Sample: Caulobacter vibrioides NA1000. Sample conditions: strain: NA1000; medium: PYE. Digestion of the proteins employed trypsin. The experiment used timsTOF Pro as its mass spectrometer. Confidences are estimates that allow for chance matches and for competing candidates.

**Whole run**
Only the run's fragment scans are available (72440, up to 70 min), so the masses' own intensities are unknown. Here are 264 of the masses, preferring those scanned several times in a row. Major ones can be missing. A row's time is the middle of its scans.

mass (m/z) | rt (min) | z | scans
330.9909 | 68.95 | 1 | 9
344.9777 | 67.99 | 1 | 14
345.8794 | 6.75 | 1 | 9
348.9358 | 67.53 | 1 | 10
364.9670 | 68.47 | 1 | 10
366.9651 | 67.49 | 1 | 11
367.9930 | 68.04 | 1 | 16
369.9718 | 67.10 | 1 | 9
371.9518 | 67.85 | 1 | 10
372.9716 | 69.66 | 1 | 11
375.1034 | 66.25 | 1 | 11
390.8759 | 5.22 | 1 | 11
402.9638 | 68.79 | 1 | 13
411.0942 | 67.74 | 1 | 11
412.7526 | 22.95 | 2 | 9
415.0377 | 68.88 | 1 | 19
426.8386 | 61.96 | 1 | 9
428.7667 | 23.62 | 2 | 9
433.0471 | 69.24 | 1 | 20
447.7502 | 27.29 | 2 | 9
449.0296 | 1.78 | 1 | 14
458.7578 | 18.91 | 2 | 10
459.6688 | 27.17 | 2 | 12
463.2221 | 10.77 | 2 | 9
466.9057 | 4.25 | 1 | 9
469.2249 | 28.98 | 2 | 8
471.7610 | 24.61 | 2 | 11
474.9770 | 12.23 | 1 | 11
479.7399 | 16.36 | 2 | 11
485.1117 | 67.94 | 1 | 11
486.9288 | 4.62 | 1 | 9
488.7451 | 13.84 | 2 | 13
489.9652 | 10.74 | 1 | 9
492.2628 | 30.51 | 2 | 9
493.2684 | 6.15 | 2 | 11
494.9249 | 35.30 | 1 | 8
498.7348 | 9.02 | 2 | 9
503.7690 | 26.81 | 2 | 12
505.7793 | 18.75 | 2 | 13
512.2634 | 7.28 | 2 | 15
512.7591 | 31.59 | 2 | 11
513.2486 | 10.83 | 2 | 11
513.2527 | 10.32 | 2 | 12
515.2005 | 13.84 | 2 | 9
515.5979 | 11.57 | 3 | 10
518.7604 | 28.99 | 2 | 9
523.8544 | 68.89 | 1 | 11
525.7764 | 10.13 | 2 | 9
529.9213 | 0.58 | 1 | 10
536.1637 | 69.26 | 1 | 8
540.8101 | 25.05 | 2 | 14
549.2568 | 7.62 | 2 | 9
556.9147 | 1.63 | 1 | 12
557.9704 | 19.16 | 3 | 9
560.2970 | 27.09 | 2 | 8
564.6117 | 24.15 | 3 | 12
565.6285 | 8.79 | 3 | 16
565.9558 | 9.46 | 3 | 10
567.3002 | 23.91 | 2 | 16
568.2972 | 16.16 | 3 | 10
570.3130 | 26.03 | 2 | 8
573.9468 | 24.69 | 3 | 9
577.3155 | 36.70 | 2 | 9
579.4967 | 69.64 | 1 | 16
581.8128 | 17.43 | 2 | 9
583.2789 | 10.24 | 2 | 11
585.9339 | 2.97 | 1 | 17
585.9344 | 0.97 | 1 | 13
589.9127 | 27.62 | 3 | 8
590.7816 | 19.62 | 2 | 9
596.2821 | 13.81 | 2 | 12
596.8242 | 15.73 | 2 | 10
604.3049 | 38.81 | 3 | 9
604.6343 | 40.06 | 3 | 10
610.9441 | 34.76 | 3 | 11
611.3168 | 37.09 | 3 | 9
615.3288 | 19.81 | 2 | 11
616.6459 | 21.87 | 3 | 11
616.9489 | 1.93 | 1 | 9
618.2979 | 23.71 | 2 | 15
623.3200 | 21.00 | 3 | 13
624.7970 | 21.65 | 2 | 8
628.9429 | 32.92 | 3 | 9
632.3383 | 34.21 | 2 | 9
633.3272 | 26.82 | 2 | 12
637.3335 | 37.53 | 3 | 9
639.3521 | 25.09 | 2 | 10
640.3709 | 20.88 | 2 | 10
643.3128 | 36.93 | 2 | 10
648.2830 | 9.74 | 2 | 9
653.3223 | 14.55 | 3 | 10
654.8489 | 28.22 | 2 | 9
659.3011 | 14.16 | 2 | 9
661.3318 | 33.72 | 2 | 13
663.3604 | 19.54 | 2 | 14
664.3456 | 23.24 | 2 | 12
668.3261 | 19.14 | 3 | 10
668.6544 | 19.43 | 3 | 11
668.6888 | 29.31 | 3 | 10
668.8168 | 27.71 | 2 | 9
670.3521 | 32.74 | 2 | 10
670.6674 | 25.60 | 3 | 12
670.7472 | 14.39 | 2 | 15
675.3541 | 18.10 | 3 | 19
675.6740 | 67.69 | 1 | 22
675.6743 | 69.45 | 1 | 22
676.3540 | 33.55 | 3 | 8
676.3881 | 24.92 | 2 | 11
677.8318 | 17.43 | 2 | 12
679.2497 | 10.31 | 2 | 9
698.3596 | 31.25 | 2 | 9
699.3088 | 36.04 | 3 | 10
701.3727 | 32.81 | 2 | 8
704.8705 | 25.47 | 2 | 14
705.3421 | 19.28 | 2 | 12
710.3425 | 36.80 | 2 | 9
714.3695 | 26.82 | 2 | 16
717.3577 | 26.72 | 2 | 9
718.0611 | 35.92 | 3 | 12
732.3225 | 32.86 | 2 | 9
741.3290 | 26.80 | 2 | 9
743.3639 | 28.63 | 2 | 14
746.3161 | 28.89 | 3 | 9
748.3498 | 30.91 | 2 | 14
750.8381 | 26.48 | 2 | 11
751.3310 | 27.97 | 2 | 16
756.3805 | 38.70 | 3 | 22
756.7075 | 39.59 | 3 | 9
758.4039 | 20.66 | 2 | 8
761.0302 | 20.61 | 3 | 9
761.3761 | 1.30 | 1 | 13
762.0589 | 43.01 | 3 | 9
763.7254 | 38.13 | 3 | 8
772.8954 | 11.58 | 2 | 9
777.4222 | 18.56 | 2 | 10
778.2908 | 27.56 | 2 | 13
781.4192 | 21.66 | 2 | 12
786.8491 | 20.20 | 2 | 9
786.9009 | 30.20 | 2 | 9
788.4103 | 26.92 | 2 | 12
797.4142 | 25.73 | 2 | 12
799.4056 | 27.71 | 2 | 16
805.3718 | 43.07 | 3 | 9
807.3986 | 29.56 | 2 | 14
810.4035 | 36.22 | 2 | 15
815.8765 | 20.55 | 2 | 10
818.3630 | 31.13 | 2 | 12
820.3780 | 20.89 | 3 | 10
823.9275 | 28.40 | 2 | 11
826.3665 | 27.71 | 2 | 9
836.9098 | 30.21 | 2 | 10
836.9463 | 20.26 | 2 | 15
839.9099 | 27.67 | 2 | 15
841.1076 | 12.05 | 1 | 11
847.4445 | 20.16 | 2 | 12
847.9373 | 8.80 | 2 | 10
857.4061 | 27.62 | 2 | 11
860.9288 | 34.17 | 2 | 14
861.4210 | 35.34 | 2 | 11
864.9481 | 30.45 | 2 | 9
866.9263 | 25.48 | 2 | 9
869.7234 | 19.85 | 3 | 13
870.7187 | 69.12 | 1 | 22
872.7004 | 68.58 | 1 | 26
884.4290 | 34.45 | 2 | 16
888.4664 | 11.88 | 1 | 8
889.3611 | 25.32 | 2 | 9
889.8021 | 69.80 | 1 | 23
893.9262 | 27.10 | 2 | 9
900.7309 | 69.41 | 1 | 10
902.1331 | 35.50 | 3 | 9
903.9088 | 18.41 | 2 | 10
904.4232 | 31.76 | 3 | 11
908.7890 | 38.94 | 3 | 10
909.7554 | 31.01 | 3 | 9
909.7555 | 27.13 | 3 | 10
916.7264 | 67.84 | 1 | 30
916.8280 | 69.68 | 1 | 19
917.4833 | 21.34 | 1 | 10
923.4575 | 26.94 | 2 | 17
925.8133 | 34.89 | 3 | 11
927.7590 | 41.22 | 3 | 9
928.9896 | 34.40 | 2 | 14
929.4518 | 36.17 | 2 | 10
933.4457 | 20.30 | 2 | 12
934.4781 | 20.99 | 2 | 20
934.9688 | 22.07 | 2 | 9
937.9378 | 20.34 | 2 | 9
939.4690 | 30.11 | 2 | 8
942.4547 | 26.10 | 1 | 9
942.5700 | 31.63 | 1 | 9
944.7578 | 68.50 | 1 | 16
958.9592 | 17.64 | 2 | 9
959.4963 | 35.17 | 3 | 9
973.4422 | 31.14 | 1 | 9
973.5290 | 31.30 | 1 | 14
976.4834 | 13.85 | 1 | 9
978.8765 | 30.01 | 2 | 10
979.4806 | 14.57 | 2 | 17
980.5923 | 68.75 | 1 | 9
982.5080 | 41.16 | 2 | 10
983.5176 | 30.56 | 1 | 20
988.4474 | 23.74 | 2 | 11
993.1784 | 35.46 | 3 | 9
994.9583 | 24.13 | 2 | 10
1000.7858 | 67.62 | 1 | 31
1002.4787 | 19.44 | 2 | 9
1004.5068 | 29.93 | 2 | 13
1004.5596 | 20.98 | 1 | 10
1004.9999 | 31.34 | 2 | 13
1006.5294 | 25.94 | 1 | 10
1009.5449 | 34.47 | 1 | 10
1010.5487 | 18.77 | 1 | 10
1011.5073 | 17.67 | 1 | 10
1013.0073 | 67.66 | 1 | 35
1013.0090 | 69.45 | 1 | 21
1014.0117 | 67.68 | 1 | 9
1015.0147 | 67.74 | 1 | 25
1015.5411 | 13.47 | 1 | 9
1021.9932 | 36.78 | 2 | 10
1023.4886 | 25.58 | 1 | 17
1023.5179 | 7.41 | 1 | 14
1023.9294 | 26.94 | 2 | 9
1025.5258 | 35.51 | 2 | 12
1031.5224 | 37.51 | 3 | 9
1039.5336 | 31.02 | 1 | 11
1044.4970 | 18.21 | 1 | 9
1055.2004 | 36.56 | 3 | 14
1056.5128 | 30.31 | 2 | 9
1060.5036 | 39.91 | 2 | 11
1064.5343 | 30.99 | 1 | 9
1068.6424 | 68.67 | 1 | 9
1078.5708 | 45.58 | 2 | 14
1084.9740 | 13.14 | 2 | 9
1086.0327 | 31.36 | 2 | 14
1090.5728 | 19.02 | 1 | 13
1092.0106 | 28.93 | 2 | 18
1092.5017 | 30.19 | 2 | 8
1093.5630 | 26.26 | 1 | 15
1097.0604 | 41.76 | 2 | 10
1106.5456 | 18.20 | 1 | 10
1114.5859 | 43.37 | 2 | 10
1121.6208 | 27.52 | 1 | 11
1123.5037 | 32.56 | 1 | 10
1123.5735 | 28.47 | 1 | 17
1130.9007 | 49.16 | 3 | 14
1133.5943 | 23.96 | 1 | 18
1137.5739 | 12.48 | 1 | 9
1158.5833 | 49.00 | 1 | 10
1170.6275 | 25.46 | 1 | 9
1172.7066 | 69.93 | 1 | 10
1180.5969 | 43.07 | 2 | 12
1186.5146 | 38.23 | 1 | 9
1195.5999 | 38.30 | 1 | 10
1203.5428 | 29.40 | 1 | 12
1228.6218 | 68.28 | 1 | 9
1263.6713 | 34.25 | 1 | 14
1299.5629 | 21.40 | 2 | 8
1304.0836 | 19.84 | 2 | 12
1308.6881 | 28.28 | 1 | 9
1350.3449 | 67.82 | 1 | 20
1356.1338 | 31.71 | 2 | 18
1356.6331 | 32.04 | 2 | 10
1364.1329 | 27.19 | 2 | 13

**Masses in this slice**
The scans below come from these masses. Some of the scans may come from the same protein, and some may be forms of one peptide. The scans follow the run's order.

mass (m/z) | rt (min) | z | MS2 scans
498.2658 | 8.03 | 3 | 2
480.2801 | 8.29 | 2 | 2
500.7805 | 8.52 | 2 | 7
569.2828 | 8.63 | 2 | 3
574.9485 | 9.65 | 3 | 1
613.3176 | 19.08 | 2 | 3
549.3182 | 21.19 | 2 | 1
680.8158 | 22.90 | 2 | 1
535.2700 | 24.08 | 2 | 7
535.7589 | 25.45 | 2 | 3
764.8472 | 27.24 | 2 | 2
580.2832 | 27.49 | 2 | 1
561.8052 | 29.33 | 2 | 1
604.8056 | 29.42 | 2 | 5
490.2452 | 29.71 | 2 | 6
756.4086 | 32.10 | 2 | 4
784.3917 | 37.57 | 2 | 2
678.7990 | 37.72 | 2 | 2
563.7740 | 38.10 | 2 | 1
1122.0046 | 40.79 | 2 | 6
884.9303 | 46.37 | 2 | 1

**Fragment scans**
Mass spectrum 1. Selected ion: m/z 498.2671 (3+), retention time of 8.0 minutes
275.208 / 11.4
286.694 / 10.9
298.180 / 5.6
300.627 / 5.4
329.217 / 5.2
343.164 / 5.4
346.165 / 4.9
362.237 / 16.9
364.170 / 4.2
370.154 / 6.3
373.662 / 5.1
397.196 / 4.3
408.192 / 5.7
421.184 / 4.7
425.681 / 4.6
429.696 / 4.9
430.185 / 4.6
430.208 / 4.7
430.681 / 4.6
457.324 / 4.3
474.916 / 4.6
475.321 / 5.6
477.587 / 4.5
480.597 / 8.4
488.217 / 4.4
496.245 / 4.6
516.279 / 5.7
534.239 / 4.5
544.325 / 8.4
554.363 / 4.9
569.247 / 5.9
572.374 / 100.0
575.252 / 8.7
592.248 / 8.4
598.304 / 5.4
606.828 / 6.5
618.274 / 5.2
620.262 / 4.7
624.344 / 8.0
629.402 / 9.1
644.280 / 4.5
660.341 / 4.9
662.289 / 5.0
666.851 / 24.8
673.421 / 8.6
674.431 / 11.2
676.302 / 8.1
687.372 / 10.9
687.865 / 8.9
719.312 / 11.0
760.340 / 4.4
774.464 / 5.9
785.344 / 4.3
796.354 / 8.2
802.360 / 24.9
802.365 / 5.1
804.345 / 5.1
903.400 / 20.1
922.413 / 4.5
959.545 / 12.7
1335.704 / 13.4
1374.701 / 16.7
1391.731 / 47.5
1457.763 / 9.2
Ion assignments: 572.37 [y(5)+]; 1391.73 [y(13)+]; 802.36 [b(8)-H2O+]; 903.40 [b(9)-H2O+]; 362.24 [y(3)+]; 1374.70 [y(13)-NH3+]; 959.55 [y(9)+]; 275.21 [y(2)+]; 719.31 [b(7)+]; 687.37 [y(13)-H2O++]; 286.69 [y(5)++]; 687.87 [y(13)-NH3++]; 673.42 [y(6)+]; 544.33 [y(10)++]; 624.34 [y(11)++]; 774.46 [y(7)+]; 475.32 [y(4)+]; 329.22 [internal ISK]; 554.36 [y(5)-H2O+]; 534.24 [b(5)+]
Proposed peptide: TGSC[Carbamidomethyl]KGQTTPISKK (prob. 0.99)
From: TonB-dependent outer membrane receptor (CCNA_01155, A0A0H3C8S1)

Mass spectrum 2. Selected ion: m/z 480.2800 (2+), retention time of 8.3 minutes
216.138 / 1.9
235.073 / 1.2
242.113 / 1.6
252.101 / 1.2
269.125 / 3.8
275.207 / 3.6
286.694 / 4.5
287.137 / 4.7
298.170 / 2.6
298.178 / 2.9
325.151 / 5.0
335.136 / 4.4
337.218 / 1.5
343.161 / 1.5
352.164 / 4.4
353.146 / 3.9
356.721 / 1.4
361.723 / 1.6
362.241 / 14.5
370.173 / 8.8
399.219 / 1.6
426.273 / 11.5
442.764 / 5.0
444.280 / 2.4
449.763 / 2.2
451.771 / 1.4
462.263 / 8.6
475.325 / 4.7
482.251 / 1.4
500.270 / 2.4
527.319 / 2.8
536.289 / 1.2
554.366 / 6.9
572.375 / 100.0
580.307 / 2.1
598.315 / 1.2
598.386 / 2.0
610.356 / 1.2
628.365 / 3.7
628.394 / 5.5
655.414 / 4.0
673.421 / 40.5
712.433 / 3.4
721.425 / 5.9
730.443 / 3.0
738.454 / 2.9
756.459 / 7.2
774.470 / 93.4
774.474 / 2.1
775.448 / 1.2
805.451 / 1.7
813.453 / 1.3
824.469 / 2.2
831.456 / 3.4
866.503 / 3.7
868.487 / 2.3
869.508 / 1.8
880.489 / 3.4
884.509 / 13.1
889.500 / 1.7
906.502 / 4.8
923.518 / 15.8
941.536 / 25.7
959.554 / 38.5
Relative to scan 1, the neutral mass is about 533.23 Da lighter. Shared peaks include scan 1's y(2)+, y(3)+, y(4)+, y(5)+, y(5)++, y(6)+ and y(7)+.
Ion assignments: 572.38 [y(5)+]; 774.47 [y(7)+]; 673.42 [y(6)+]; 959.55 [parent+]; 362.24 [y(3)+]; 884.51 [y(8)-H2O+]; 426.27 [internal PISK]; 370.17 [b(4)-H2O+]; 756.46 [y(7)-H2O+]; 554.37 [y(5)-H2O+]; 442.76 [y(8)-H2O++]; 475.33 [y(4)+]; 287.14 [b(3)+]; 286.69 [y(5)++]; 655.41 [y(6)-H2O+]; 269.13 [b(3)-H2O+]; 275.21 [y(2)+]; 298.18 [internal PIS]; 580.31 [b(6)-H2O+]; 337.22 [y(6)++]; 451.77 [y(8)++]; 813.45 [b(8)+]; 598.32 [b(6)+]
Proposed peptide: GQTTPISKK (prob. 0.99)
From: TonB-dependent outer membrane receptor (CCNA_01155, A0A0H3C8S1)

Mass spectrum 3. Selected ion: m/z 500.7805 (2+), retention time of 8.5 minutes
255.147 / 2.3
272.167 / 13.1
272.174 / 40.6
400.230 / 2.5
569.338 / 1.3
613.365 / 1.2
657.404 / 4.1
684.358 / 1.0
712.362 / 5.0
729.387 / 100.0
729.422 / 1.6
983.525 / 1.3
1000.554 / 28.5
Ion assignments: 729.39 [b(6)+]; 272.17 [y(2)+]; 1000.55 [parent+]; 712.36 [b(6)-NH3+]; 400.23 [b(3)+]; 255.15 [y(2)-NH3+]
Proposed peptide: RKDTIDPR (prob. 0.90)
From: TonB-dependent outer membrane receptor (CCNA_01155, A0A0H3C8S1)

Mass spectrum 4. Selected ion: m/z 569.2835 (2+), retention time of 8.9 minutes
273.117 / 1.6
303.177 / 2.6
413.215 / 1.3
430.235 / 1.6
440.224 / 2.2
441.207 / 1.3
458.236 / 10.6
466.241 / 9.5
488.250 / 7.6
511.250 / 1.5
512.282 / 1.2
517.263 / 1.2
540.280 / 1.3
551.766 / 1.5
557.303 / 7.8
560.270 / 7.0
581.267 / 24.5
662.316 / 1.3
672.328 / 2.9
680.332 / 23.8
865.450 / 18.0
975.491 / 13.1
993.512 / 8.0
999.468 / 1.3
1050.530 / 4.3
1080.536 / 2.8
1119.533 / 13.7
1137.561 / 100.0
Ion assignments: 1137.56 [parent+]; 581.27 [y(4)+]; 680.33 [y(5)+]; 865.45 [y(6)+]; 975.49 [y(7)-H2O+]; 458.24 [b(4)+]; 466.24 [y(3)+]; 993.51 [y(7)+]; 557.30 [b(5)+]; 488.25 [y(7)-H2O++]; 1050.53 [y(8)+]; 672.33 [b(6)+]; 303.18 [y(2)+]; 440.22 [b(4)-H2O+]; 273.12 [b(3)+]; 540.28 [b(5)-NH3+]; 441.21 [b(4)-NH3+]
Proposed peptide: SGQK[Carbamidomethyl]VDYQR (prob. 0.90)
From: TonB-dependent outer membrane receptor (CCNA_01155, A0A0H3C8S1)

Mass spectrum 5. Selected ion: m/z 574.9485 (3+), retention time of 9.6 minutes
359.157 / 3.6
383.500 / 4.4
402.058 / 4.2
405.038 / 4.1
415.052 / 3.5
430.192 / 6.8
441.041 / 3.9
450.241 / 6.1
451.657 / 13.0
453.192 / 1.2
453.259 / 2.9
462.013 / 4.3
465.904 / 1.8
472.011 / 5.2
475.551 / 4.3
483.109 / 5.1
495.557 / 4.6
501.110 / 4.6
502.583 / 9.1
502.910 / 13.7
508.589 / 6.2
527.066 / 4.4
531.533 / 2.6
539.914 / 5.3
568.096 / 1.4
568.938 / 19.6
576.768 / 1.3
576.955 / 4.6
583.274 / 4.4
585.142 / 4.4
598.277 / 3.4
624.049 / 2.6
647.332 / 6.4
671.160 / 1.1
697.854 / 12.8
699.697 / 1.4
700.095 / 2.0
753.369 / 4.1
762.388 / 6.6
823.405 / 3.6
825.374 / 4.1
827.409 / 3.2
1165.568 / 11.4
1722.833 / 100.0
Ion assignments: 1722.83 [parent+]; 568.94 [parent-H2O+++]; 697.85 [y(12)++]; 1165.57 [y(10)+]; 430.19 [b(4)+]; 647.33 [y(11)++]; 450.24 [b(8)++]; 583.27 [y(10)++]; 753.37 [y(13)-NH3++]; 359.16 [internal EQT]; 598.28 [b(6)-NH3+]
Proposed peptide: AEQTKGQRPFTSC[Carbamidomethyl]GR (prob. 0.90)
From: TonB-dependent outer membrane receptor (CCNA_01155, A0A0H3C8S1)

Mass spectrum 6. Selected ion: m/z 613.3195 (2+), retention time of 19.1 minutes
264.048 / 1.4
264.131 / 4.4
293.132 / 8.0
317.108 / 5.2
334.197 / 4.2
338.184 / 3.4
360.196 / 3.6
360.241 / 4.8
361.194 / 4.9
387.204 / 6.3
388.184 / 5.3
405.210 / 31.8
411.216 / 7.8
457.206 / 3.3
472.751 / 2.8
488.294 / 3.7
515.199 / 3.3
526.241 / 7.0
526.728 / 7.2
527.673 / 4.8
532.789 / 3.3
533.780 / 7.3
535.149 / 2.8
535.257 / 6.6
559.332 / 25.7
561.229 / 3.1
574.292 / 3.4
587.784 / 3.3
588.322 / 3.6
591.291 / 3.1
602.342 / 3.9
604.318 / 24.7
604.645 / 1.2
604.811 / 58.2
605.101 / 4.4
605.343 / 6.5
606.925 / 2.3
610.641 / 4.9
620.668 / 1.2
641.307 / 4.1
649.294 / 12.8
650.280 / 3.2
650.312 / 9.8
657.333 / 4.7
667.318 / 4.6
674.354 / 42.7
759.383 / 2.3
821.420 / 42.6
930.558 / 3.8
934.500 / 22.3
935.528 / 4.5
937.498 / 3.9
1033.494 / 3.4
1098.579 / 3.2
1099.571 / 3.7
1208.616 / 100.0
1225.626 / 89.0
Ion assignments: 1225.63 [parent+]; 604.81 [parent-NH3++]; 674.35 [y(6)+]; 821.42 [y(7)+]; 405.21 [b(3)+]; 559.33 [y(5)+]; 604.32 [parent-H2O++]; 934.50 [y(8)+]; 649.29 [b(5)-H2O+]; 411.22 [y(7)++]; 535.26 [b(4)-NH3+]; 387.20 [b(3)-H2O+]; 388.18 [b(3)-NH3+]; 360.24 [y(3)+]; 657.33 [y(6)-NH3+]; 667.32 [b(5)+]; 264.13 [a(2)+]; 488.29 [y(4)+]; 1033.49 [b(9)-H2O+]; 650.28 [b(5)-NH3+]
Proposed peptide: QYIFDAQGKR (prob. 0.99)
From: TonB-dependent outer membrane receptor (CCNA_01155, A0A0H3C8S1)

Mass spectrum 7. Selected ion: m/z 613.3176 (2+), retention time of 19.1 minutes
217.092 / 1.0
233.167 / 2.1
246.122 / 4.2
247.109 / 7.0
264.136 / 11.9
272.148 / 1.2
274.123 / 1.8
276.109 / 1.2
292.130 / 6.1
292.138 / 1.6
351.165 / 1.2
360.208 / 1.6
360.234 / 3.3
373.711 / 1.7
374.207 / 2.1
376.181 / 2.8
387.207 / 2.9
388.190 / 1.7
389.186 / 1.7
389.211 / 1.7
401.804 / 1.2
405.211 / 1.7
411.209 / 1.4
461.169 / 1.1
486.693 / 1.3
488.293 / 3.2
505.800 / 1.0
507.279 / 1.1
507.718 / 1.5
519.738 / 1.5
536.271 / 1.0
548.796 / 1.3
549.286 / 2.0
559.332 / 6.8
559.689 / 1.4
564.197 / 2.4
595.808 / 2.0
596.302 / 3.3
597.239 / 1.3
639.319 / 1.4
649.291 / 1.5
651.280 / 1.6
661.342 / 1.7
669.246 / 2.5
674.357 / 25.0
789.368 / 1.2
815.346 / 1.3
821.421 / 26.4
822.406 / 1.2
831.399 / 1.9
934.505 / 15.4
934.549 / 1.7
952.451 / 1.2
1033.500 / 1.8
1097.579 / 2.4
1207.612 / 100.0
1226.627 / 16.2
The same precursor as scan 6 and at about the same time. Recurring here: that scan's b(3)+, y(3)+, y(4)+, y(5)+, y(6)+, y(7)+, y(7)++ and y(8)+.
Ion assignments: 821.42 [y(7)+]; 674.36 [y(6)+]; 934.51 [y(8)+]; 264.14 [a(2)+]; 559.33 [y(5)+]; 292.13 [b(2)+]; 360.23 [y(3)+]; 488.29 [y(4)+]; 387.21 [b(3)-H2O+]; 1097.58 [y(9)+]; 549.29 [y(9)++]; 1033.50 [b(9)-H2O+]; 274.12 [b(2)-H2O+]; 388.19 [b(3)-NH3+]; 405.21 [b(3)+]; 649.29 [b(5)-H2O+]; 411.21 [y(7)++]
Proposed peptide: QYIFDAQGKR (prob. 0.99)
From: TonB-dependent outer membrane receptor (CCNA_01155, A0A0H3C8S1)

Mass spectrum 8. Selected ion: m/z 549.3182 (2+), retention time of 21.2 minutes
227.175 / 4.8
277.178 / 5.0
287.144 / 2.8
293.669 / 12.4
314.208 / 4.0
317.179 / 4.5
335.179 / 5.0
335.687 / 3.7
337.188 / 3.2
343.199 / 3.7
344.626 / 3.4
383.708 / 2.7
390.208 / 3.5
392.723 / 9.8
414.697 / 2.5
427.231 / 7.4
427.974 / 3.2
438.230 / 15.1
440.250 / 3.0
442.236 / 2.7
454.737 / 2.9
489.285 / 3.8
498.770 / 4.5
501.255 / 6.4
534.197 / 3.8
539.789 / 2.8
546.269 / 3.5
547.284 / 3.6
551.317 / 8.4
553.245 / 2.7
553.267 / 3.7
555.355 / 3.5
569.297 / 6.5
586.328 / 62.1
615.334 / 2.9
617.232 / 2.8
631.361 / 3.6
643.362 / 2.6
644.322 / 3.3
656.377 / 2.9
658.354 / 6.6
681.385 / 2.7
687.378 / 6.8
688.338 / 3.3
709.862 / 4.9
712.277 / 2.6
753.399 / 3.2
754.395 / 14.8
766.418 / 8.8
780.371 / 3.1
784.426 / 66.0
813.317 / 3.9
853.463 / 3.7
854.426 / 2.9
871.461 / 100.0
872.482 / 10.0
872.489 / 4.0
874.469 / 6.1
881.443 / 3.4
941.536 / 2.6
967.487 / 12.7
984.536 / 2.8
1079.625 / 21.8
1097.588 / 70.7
Ion assignments: 871.46 [y(8)+]; 784.43 [y(7)+]; 586.33 [y(5)+]; 293.67 [y(5)++]; 392.72 [y(7)++]; 766.42 [y(7)-H2O+]; 427.23 [y(8)-H2O++]; 687.38 [y(6)+]; 569.30 [y(5)-NH3+]; 227.18 [b(2)+]; 314.21 [b(3)+]; 489.29 [y(4)+]; 853.46 [y(8)-H2O+]; 390.21 [y(3)+]; 854.43 [y(8)-NH3+]; 984.54 [y(9)+]; 383.71 [y(7)-H2O++]
Proposed peptide: ILSPTPVTNR (prob. 0.99)
From: TonB-dependent outer membrane receptor (CCNA_01155, A0A0H3C8S1)

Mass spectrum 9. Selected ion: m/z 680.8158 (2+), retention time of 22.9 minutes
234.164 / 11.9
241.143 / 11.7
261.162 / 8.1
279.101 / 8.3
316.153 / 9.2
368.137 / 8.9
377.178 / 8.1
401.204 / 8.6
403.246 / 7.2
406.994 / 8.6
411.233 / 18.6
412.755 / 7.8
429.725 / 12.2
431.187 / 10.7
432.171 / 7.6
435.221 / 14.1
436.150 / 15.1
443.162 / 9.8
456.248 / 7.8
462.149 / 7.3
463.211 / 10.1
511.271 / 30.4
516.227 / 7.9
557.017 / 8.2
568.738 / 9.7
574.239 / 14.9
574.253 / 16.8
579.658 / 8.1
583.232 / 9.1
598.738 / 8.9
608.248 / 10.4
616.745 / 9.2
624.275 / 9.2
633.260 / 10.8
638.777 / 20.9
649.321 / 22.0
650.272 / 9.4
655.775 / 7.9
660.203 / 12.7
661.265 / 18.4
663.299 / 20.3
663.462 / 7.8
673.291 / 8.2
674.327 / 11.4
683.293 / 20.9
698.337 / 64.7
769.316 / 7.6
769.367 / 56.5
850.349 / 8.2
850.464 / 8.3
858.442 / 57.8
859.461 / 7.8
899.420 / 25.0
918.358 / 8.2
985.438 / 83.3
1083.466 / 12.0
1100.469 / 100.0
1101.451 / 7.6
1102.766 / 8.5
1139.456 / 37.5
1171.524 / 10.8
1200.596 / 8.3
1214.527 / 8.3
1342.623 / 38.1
Ion assignments: 1100.47 [y(10)+]; 985.44 [y(9)+]; 698.34 [y(6)+]; 769.37 [y(7)+]; 663.30 [b(6)+]; 574.25 [b(5)-H2O+]; 435.22 [a(4)+]; 1083.47 [y(10)-NH3+]; 463.21 [b(4)+]; 624.28 [y(11)++]; 1214.53 [b(11)+]; 261.16 [b(2)+]
Proposed peptide: LFDSEAGETTYK (prob. 0.99)
From: TonB-dependent outer membrane receptor (CCNA_01155, A0A0H3C8S1)

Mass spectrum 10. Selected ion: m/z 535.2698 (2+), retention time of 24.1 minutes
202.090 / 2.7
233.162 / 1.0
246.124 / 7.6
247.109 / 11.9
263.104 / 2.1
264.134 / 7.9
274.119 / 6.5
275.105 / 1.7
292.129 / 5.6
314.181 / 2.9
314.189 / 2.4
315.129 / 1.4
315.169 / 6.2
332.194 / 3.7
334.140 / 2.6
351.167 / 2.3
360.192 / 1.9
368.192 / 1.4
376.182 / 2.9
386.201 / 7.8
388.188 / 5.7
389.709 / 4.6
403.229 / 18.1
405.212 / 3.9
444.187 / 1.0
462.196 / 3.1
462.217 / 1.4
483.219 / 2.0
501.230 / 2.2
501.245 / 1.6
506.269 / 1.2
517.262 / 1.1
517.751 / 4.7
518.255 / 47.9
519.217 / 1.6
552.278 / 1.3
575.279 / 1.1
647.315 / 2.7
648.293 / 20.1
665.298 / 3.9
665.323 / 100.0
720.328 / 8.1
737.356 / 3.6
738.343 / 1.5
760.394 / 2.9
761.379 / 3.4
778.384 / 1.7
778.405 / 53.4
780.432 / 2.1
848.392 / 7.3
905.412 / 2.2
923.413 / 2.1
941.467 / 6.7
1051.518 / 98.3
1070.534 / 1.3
Relative to scan 7, this peptide measures about 156.10 Da lighter. The peaks in common include that scan's b(2)+ and b(3)+. Shifted by that mass: scan 7's y(4)+ to 332.19 (y(3)+ here), y(5)+ to 403.23 (y(4)+ here), y(6)+ to 518.26 (y(5)+ here), y(7)+ to 665.32 (y(6)+ here), y(8)+ to 778.41 (y(7)+ here).
Ion assignments: 665.32 [y(6)+]; 778.41 [y(7)+]; 518.26 [y(5)+]; 648.29 [y(6)-NH3+]; 403.23 [y(4)+]; 720.33 [b(6)-H2O+]; 264.13 [a(2)+]; 386.20 [y(4)-NH3+]; 848.39 [b(7)-H2O+]; 941.47 [y(8)+]; 274.12 [b(2)-H2O+]; 315.17 [y(3)-NH3+]; 388.19 [b(3)-NH3+]; 292.13 [b(2)+]; 389.71 [y(7)++]; 405.21 [b(3)+]; 332.19 [y(3)+]; 761.38 [y(7)-NH3+]; 462.20 [internal FDAQ]; 314.18 [y(3)-H2O+]; 760.39 [y(7)-H2O+]; 376.18 [internal IFD]; 647.32 [y(6)-H2O+]; 334.14 [internal FDA]; 501.23 [y(5)-NH3+]; 905.41 [b(8)-H2O+]; 263.10 [internal FD]; 923.41 [b(8)+]; 275.11 [b(2)-NH3+]; 738.34 [b(6)+]; 315.13 [internal DAQ]; 552.28 [b(4)+]
Proposed peptide: QYIFDAQGK (prob. 0.99)
From: TonB-dependent outer membrane receptor (CCNA_01155, A0A0H3C8S1)

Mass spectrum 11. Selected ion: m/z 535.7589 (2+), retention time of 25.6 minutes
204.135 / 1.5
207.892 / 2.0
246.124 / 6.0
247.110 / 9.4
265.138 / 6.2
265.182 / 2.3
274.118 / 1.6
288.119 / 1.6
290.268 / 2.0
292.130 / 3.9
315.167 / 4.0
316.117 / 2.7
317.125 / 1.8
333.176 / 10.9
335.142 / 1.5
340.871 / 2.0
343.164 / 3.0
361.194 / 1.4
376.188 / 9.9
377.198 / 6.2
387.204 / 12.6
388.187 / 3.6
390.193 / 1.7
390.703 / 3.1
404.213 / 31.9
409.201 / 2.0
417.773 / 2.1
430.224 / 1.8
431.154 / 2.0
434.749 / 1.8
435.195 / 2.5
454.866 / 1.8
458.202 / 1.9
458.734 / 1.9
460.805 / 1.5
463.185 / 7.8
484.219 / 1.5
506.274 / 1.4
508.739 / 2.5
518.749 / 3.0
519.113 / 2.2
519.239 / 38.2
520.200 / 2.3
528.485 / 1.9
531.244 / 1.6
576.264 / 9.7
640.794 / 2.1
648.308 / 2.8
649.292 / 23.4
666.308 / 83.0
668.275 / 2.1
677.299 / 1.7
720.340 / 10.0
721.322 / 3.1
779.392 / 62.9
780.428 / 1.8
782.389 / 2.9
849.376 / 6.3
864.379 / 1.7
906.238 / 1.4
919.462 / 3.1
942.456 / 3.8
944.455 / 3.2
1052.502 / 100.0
Against scan 10, the neutral mass is about 0.98 Da heavier. Shared peaks include that scan's b(2)+. Shifted by that mass: that scan's y(3)+ to 333.18, y(4)+ to 404.21, y(5)+ to 519.24, y(6)+ to 666.31, y(7)+ to 779.39.
Ion assignments: 666.31 [y(6)+]; 779.39 [y(7)+]; 519.24 [y(5)+]; 404.21 [y(4)+]; 649.29 [b(5)-H2O+]; 387.20 [b(3)-H2O+]; 333.18 [y(3)+]; 720.34 [b(6)-H2O+]; 376.19 [internal IFD]; 463.19 [internal FDAQ[Deamidated]]; 849.38 [b(7)-H2O+]; 315.17 [y(3)-H2O+]; 292.13 [b(2)+]; 942.46 [y(8)+]; 388.19 [b(3)-NH3+]; 721.32 [b(6)-NH3+]; 274.12 [b(2)-H2O+]; 204.14 [y(2)+]
Proposed peptide: QYIFDAQ[Deamidated]GK (prob. 0.99)
From: TonB-dependent outer membrane receptor (CCNA_01155, A0A0H3C8S1)

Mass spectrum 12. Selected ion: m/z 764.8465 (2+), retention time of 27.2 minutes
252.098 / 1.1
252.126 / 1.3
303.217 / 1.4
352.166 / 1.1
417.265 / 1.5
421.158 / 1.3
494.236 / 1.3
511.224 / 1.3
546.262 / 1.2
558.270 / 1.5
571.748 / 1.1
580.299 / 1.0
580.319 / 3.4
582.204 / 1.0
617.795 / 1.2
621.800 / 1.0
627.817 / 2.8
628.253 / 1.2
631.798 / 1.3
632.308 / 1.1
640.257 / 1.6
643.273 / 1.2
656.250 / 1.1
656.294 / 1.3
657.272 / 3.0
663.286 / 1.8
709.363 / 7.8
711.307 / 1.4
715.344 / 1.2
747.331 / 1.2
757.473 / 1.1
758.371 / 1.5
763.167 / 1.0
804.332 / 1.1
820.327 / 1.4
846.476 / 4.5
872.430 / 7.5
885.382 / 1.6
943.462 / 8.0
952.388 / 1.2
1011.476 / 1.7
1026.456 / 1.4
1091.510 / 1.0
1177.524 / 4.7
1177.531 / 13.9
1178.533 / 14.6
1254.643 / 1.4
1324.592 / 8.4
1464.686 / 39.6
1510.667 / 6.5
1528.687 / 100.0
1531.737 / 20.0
Ion assignments: 1528.69 [parent+]; 1178.53 [y(9)+ isotope]; 1177.53 [y(9)+]; 1324.59 [y(10)+]; 943.46 [y(7)+]; 709.36 [y(5)+]; 872.43 [y(6)+]; 580.32 [y(4)+]; 657.27 [b(6)+]; 885.38 [b(8)-CH4SO+]; 417.27 [y(3)+]; 820.33 [b(7)+]; 303.22 [y(2)+]; 352.17 [b(3)+]
Proposed peptide: GFFSM[Oxidation]AYEYNKR (prob. 0.99)
From: TonB-dependent outer membrane receptor (CCNA_01155, A0A0H3C8S1)

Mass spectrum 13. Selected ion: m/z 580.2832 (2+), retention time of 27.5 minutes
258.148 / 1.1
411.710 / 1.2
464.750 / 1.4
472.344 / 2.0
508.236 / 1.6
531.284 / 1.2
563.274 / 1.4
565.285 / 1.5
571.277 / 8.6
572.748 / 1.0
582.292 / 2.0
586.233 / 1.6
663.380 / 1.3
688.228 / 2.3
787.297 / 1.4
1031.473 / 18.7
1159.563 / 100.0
Ion assignments: 1159.56 [parent+]; 571.28 [parent-H2O++]; 688.23 [b(6)+]; 472.34 [y(4)+]; 787.30 [b(7)+]; 411.71 [y(7)-H2O++]
Proposed peptide: GVYSQDVILK with a calcium ion in place of two protons (+37.947 Da) (unlocalised) (prob. 0.30) or anything else (prob. 0.70)
From: TonB-dependent outer membrane receptor (CCNA_01155, A0A0H3C8S1), if the peptide is right

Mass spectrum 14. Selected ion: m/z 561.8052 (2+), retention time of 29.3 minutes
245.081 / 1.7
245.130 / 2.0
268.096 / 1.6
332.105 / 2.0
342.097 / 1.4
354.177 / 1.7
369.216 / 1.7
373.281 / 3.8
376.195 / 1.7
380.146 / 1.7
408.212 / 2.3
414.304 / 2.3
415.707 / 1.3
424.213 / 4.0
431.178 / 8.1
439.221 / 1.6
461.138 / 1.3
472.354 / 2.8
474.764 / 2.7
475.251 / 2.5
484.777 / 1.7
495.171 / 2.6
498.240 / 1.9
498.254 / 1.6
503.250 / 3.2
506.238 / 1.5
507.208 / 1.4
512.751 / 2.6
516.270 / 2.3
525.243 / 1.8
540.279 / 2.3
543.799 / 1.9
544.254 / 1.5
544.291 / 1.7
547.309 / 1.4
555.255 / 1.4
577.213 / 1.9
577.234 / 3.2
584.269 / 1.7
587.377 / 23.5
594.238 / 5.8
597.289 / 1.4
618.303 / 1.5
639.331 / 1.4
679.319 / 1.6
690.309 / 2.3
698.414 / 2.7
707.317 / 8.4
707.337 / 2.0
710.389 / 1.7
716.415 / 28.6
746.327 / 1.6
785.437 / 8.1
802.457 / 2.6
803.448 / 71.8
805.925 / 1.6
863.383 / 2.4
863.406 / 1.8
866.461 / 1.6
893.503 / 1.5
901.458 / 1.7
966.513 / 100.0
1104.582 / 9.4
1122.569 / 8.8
Ion assignments: 966.51 [y(8)+]; 803.45 [y(7)+]; 716.42 [y(6)+]; 587.38 [y(5)+]; 785.44 [y(7)-H2O+]; 431.18 [internal SQ[Deamidated]DV]; 373.28 [y(3)+]; 472.35 [y(4)+]; 698.41 [y(6)-H2O+]; 495.17 [internal YSQ[Deamidated]D]; 475.25 [y(8)-NH3++]; 863.41 [b(8)+]; 380.15 [internal YSQ[Deamidated]]
Proposed peptide: GVYSQ[Deamidated]DVILK (prob. 0.99)
From: TonB-dependent outer membrane receptor (CCNA_01155, A0A0H3C8S1)

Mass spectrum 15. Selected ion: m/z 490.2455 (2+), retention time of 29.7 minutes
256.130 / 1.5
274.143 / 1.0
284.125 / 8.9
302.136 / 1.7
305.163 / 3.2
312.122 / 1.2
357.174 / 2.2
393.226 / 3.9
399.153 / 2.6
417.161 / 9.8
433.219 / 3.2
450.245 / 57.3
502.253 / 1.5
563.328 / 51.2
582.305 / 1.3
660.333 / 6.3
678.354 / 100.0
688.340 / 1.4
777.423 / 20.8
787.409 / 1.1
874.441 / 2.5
Ion assignments: 678.35 [y(6)+]; 450.25 [y(4)+]; 563.33 [y(5)+]; 777.42 [y(7)+]; 417.16 [b(4)+]; 284.13 [b(3)-H2O+]; 393.23 [y(3)+]; 305.16 [y(2)-NH3+]; 433.22 [y(4)-NH3+]; 399.15 [b(4)-H2O+]; 357.17 [internal DIGA]; 302.14 [b(3)+]; 274.14 [a(3)+]
Proposed peptide: DSVDIGAFR (prob. 0.99)
From: TonB-dependent outer membrane receptor (CCNA_01155, A0A0H3C8S1)

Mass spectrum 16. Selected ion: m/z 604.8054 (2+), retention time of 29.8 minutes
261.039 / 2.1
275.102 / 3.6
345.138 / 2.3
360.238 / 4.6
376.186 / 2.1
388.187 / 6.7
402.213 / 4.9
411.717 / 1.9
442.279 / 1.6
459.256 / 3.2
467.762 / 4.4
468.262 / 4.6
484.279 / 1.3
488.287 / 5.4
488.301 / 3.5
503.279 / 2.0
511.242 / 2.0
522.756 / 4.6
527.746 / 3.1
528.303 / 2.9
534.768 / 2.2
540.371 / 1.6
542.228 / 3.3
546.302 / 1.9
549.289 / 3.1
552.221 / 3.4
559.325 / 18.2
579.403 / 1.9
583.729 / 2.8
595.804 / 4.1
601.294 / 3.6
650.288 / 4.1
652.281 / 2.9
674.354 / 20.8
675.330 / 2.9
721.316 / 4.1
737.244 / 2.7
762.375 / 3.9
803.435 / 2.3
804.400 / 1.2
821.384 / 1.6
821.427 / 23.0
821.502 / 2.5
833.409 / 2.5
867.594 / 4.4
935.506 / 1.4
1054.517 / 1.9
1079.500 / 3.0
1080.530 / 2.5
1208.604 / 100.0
Against scan 7, the neutral mass is about 17.02 Da lighter. Shared peaks include that scan's y(3)+, y(4)+, y(5)+, y(6)+, y(7)+ and y(9)++. Moved by the same mass: that scan's b(2)+ to 275.10, b(3)+ to 388.19.
Ion assignments: 1208.60 [parent+]; 821.43 [y(7)+]; 674.35 [y(6)+]; 559.33 [y(5)+]; 388.19 [b(3)+]; 488.29 [y(4)+]; 402.21 [y(7)-H2O++]; 360.24 [y(3)+]; 468.26 [y(8)++ isotope]; 467.76 [y(8)++]; 595.80 [parent-H2O++]; 650.29 [b(5)+]; 721.32 [b(6)+]; 275.10 [b(2)+]; 549.29 [y(9)++]; 1080.53 [y(9)-NH3+]; 376.19 [internal IFD]; 804.40 [y(7)-NH3+]
Proposed peptide: [Gln->pyro-Glu]-QYIFDAQGKR (prob. 0.99)
From: TonB-dependent outer membrane receptor (CCNA_01155, A0A0H3C8S1)

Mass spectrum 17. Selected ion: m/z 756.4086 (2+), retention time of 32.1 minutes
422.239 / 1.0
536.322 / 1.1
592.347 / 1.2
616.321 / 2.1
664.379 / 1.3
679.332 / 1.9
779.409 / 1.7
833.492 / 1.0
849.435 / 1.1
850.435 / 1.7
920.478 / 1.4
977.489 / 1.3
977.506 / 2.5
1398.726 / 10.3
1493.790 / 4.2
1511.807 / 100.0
Ion assignments: 1511.81 [parent+]; 1398.73 [y(14)+]; 679.33 [y(5)+]; 920.48 [y(8)+]; 977.49 [y(9)+]; 592.35 [b(7)+]; 849.44 [y(7)+]; 833.49 [b(10)+]
Proposed peptide: LPAGPVGAAVGFHYR (prob. 0.90)
From: TonB-dependent outer membrane receptor (CCNA_01155, A0A0H3C8S1)

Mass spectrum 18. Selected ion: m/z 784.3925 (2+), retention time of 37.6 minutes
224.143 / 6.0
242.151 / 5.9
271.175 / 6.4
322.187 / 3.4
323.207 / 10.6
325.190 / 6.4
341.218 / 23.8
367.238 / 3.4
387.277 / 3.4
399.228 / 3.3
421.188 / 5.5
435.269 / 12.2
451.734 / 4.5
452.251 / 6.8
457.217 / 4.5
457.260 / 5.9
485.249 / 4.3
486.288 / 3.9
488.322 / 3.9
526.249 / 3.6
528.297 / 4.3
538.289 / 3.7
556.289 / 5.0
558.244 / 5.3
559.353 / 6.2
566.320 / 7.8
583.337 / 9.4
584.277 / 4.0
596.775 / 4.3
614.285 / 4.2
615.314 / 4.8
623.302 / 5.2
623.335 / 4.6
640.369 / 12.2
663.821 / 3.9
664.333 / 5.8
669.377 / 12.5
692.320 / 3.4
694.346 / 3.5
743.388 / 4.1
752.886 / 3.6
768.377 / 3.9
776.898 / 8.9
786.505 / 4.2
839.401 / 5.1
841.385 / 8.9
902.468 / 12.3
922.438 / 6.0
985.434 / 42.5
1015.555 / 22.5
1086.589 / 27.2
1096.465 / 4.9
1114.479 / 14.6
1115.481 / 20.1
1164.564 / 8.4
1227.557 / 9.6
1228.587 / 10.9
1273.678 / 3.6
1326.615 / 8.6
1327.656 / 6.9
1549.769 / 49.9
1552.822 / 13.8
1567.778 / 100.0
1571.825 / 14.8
Ion assignments: 1567.78 [parent+]; 985.43 [y(9)+]; 341.22 [b(3)+]; 1115.48 [y(10)+ isotope]; 1114.48 [y(10)+]; 435.27 [y(3)+]; 640.37 [b(6)+]; 1228.59 [b(12)-H2O+]; 323.21 [b(3)-H2O+]; 1227.56 [y(11)+]; 583.34 [b(5)+]; 841.39 [y(7)+]; 1326.62 [y(12)+]; 566.32 [b(5)-NH3+]; 224.14 [b(2)-H2O+]; 242.15 [b(2)+]; 1096.47 [y(10)-H2O+]; 623.34 [b(6)-NH3+]; 614.29 [y(11)++]; 663.82 [y(12)++]; 694.35 [y(6)+]; 322.19 [y(2)+]
Proposed peptide: QLVLEGSM[Oxidation]SGDLFR (prob. 0.50) or QLVIEGSM[Oxidation]SGDLFR (prob. 0.50)
From: TonB-dependent outer membrane receptor (CCNA_01155, A0A0H3C8S1)

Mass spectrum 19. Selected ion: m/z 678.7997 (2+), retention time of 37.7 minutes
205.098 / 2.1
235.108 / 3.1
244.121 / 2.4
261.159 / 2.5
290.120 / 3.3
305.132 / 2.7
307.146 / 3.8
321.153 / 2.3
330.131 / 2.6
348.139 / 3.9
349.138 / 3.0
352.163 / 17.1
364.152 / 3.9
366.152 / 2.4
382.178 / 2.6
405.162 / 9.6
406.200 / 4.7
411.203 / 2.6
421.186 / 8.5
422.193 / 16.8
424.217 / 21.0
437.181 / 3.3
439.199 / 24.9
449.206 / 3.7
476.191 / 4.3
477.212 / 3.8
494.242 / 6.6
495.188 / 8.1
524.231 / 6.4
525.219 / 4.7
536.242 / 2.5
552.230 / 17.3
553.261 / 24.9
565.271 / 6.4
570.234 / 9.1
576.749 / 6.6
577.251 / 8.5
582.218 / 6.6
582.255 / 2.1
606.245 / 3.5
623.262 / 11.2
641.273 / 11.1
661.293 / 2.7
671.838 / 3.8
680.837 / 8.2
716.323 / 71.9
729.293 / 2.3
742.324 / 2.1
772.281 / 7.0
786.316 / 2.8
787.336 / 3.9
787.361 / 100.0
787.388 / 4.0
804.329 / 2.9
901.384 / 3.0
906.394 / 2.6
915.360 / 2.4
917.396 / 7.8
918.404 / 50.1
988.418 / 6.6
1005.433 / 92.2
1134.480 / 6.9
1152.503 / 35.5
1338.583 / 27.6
Against scan 12, the neutral mass is about 172.09 Da lighter. The peaks in common include that scan's b(3)+. Shifted by that mass: that scan's y(9)+ to 1005.43 (y(8)+ here), y(10)+ to 1152.50 (y(9)+ here).
Ion assignments: 787.36 [y(6)+]; 1005.43 [y(8)+]; 716.32 [y(5)+]; 918.40 [y(7)+]; 1152.50 [y(9)+]; 553.26 [y(4)+]; 439.20 [b(4)+]; 424.22 [y(3)+]; 552.23 [b(5)-H2O+]; 352.16 [b(3)+]; 623.26 [b(6)-H2O+]; 641.27 [b(6)+]; 570.23 [b(5)+]; 421.19 [b(4)-H2O+]; 577.25 [y(9)++ isotope]; 495.19 [internal MAYE]; 1134.48 [y(9)-H2O+]; 576.75 [y(9)++]; 988.42 [y(8)-NH3+]; 364.15 [internal AYE]; 235.11 [internal FS]; 901.38 [y(7)-NH3+]; 804.33 [b(7)+]; 786.32 [b(7)-H2O+]; 411.20 [a(4)+]; 382.18 [internal FFS]; 536.24 [y(4)-NH3+]; 261.16 [y(2)+]; 915.36 [b(8)-H2O+]; 205.10 [b(2)+]
Proposed peptide: GFFSMAYEYNK (prob. 0.99)
From: TonB-dependent outer membrane receptor (CCNA_01155, A0A0H3C8S1)

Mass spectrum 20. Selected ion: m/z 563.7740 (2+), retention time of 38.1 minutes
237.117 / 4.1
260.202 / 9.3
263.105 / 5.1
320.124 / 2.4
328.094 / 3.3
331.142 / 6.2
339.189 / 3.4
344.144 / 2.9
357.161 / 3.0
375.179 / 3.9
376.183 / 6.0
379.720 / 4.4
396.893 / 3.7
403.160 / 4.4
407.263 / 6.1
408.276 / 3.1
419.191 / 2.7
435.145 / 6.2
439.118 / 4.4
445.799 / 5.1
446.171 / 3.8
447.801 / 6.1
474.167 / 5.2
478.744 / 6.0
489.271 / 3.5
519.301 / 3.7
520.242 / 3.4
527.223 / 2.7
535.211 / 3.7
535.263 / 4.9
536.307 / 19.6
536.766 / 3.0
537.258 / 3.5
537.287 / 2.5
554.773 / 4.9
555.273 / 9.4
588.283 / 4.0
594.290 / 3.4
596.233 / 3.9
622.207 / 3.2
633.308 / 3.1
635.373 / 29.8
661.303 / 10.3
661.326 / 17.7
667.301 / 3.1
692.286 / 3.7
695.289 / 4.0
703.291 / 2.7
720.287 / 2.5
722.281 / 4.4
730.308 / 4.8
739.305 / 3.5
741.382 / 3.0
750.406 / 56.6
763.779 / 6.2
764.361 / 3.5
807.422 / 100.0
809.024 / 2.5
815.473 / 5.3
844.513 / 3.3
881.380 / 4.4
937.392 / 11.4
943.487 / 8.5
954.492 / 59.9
Ion assignments: 807.42 [y(7)+]; 954.49 [y(8)+]; 750.41 [y(6)+]; 635.37 [y(5)+]; 536.31 [y(4)+]; 260.20 [y(2)+]; 407.26 [y(3)+]; 474.17 [b(5)-H2O+]; 263.11 [internal DF]; 535.26 [y(9)++]; 554.77 [parent-H2O++]; 692.29 [a(7)+]; 489.27 [internal VEFL]; 344.14 [internal N[Deamidated]VE]; 419.19 [internal FGN[Deamidated]V]; 720.29 [b(7)+]; 320.12 [b(3)+]
Proposed peptide: GDFGN[Deamidated]VEFLK (prob. 0.99)
From: TonB-dependent outer membrane receptor (CCNA_01155, A0A0H3C8S1)

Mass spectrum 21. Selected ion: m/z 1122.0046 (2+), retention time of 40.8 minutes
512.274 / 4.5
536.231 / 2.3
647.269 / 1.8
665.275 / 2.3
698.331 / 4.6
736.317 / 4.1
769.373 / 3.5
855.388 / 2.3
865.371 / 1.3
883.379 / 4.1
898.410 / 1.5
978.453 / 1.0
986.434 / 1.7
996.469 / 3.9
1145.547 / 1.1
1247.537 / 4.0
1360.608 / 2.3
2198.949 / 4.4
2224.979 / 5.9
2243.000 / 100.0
Ion assignments: 2243.00 [parent+]; 698.33 [y(6)+]; 512.27 [y(4)+]; 883.38 [b(8)+]; 736.32 [b(7)+]; 1247.54 [y(11)+]; 996.47 [b(9)+]; 769.37 [y(7)+]; 536.23 [b(5)+]; 665.28 [b(6)+]; 1360.61 [y(12)+]; 855.39 [a(8)+]; 647.27 [b(6)-H2O+]; 898.41 [y(8)+]; 865.37 [b(8)-H2O+]; 978.45 [b(9)-H2O+]
Proposed peptide: YTAAEEAFLFDSEAGETTYK (prob. 0.90)
From: TonB-dependent outer membrane receptor (CCNA_01155, A0A0H3C8S1)

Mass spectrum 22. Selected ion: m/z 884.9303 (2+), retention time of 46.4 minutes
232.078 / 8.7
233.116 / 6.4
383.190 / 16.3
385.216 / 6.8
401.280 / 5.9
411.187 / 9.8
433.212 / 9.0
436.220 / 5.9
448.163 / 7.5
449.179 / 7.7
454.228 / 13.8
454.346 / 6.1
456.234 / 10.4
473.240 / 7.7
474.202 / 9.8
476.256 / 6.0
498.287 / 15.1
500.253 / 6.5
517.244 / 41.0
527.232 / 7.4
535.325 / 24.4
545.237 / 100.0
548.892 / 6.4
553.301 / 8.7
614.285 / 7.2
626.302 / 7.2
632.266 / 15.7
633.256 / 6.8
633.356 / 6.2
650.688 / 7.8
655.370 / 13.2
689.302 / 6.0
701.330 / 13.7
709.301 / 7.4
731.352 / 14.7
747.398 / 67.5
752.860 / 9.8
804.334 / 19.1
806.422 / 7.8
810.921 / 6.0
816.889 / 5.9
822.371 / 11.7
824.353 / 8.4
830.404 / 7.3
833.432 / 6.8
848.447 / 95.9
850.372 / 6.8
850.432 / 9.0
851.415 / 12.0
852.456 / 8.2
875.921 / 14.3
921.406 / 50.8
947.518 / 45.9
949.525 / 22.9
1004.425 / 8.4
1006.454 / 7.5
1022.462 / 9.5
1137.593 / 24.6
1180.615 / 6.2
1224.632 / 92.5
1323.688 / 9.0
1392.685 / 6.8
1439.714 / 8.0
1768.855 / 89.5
Ion assignments: 545.24 [b(5)+]; 848.45 [y(8)+]; 1224.63 [y(11)+]; 1768.86 [parent+]; 747.40 [y(7)+]; 921.41 [b(8)+]; 947.52 [y(9)+]; 517.24 [a(5)+]; 1137.59 [y(10)+]; 535.33 [y(5)+]; 804.33 [b(7)-H2O+]; 632.27 [b(6)+]; 875.92 [parent-H2O++]; 474.20 [internal C[Carbamidomethyl]VDV]; 1022.46 [b(9)+]; 1323.69 [y(12)+]; 232.08 [b(2)+]; 473.24 [internal PDFL]; 527.23 [b(5)-H2O+]
Proposed peptide: AC[Carbamidomethyl]VDVSW[Trp->Kynurenin]VTPDFLAGK (prob. 0.90)
From: TonB-dependent outer membrane receptor (CCNA_01155, A0A0H3C8S1)

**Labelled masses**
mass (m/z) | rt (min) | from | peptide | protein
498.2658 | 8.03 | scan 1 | TGSC[Carbamidomethyl]KGQTTPISKK | TonB-dependent outer membrane receptor (A0A0H3C8S1)
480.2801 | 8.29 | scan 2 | GQTTPISKK | TonB-dependent outer membrane receptor (A0A0H3C8S1)
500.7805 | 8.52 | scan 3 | RKDTIDPR | TonB-dependent outer membrane receptor (A0A0H3C8S1)
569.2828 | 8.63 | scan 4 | SGQK[Carbamidomethyl]VDYQR | TonB-dependent outer membrane receptor (A0A0H3C8S1)
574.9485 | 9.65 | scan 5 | AEQTKGQRPFTSC[Carbamidomethyl]GR | TonB-dependent outer membrane receptor (A0A0H3C8S1)
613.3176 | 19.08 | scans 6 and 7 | QYIFDAQGKR | TonB-dependent outer membrane receptor (A0A0H3C8S1)
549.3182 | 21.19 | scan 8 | ILSPTPVTNR | TonB-dependent outer membrane receptor (A0A0H3C8S1)
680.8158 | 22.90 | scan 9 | LFDSEAGETTYK | TonB-dependent outer membrane receptor (A0A0H3C8S1)
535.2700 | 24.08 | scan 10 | QYIFDAQGK | TonB-dependent outer membrane receptor (A0A0H3C8S1)
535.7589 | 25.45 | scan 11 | QYIFDAQ[Deamidated]GK | TonB-dependent outer membrane receptor (A0A0H3C8S1)
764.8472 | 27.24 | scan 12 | GFFSM[Oxidation]AYEYNKR | TonB-dependent outer membrane receptor (A0A0H3C8S1)
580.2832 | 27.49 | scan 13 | GVYSQDVILK, carrying a calcium ion in place of two protons (+37.947 Da) at an undetermined site (only a guess) | TonB-dependent outer membrane receptor (A0A0H3C8S1), if the peptide is right
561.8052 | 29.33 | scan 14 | GVYSQ[Deamidated]DVILK | TonB-dependent outer membrane receptor (A0A0H3C8S1)
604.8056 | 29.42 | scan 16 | [Gln->pyro-Glu]-QYIFDAQGKR | TonB-dependent outer membrane receptor (A0A0H3C8S1)
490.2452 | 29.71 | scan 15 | DSVDIGAFR | TonB-dependent outer membrane receptor (A0A0H3C8S1)
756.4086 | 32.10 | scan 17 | LPAGPVGAAVGFHYR | TonB-dependent outer membrane receptor (A0A0H3C8S1)
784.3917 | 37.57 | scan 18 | QLVLEGSM[Oxidation]SGDLFR (I or L uncertain) | TonB-dependent outer membrane receptor (A0A0H3C8S1)
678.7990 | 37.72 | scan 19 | GFFSMAYEYNK | TonB-dependent outer membrane receptor (A0A0H3C8S1)
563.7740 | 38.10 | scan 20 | GDFGN[Deamidated]VEFLK | TonB-dependent outer membrane receptor (A0A0H3C8S1)
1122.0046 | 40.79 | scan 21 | YTAAEEAFLFDSEAGETTYK | TonB-dependent outer membrane receptor (A0A0H3C8S1)
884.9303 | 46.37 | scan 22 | AC[Carbamidomethyl]VDVSW[Trp->Kynurenin]VTPDFLAGK | TonB-dependent outer membrane receptor (A0A0H3C8S1)

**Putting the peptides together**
- Scans 1, 2, 3, 4, 5, 6, 7, 8, 9, 10, 11, 12, 14, 15, 16, 17, 18, 19, 20, 21 and 22: 18 peptides of TonB-dependent outer membrane receptor (CCNA_01155, A0A0H3C8S1). These scans cover residues 217-260, 410-419, 422-430, 437-446 and 461-558 of its 977 residues. Scan 13 may belong here too.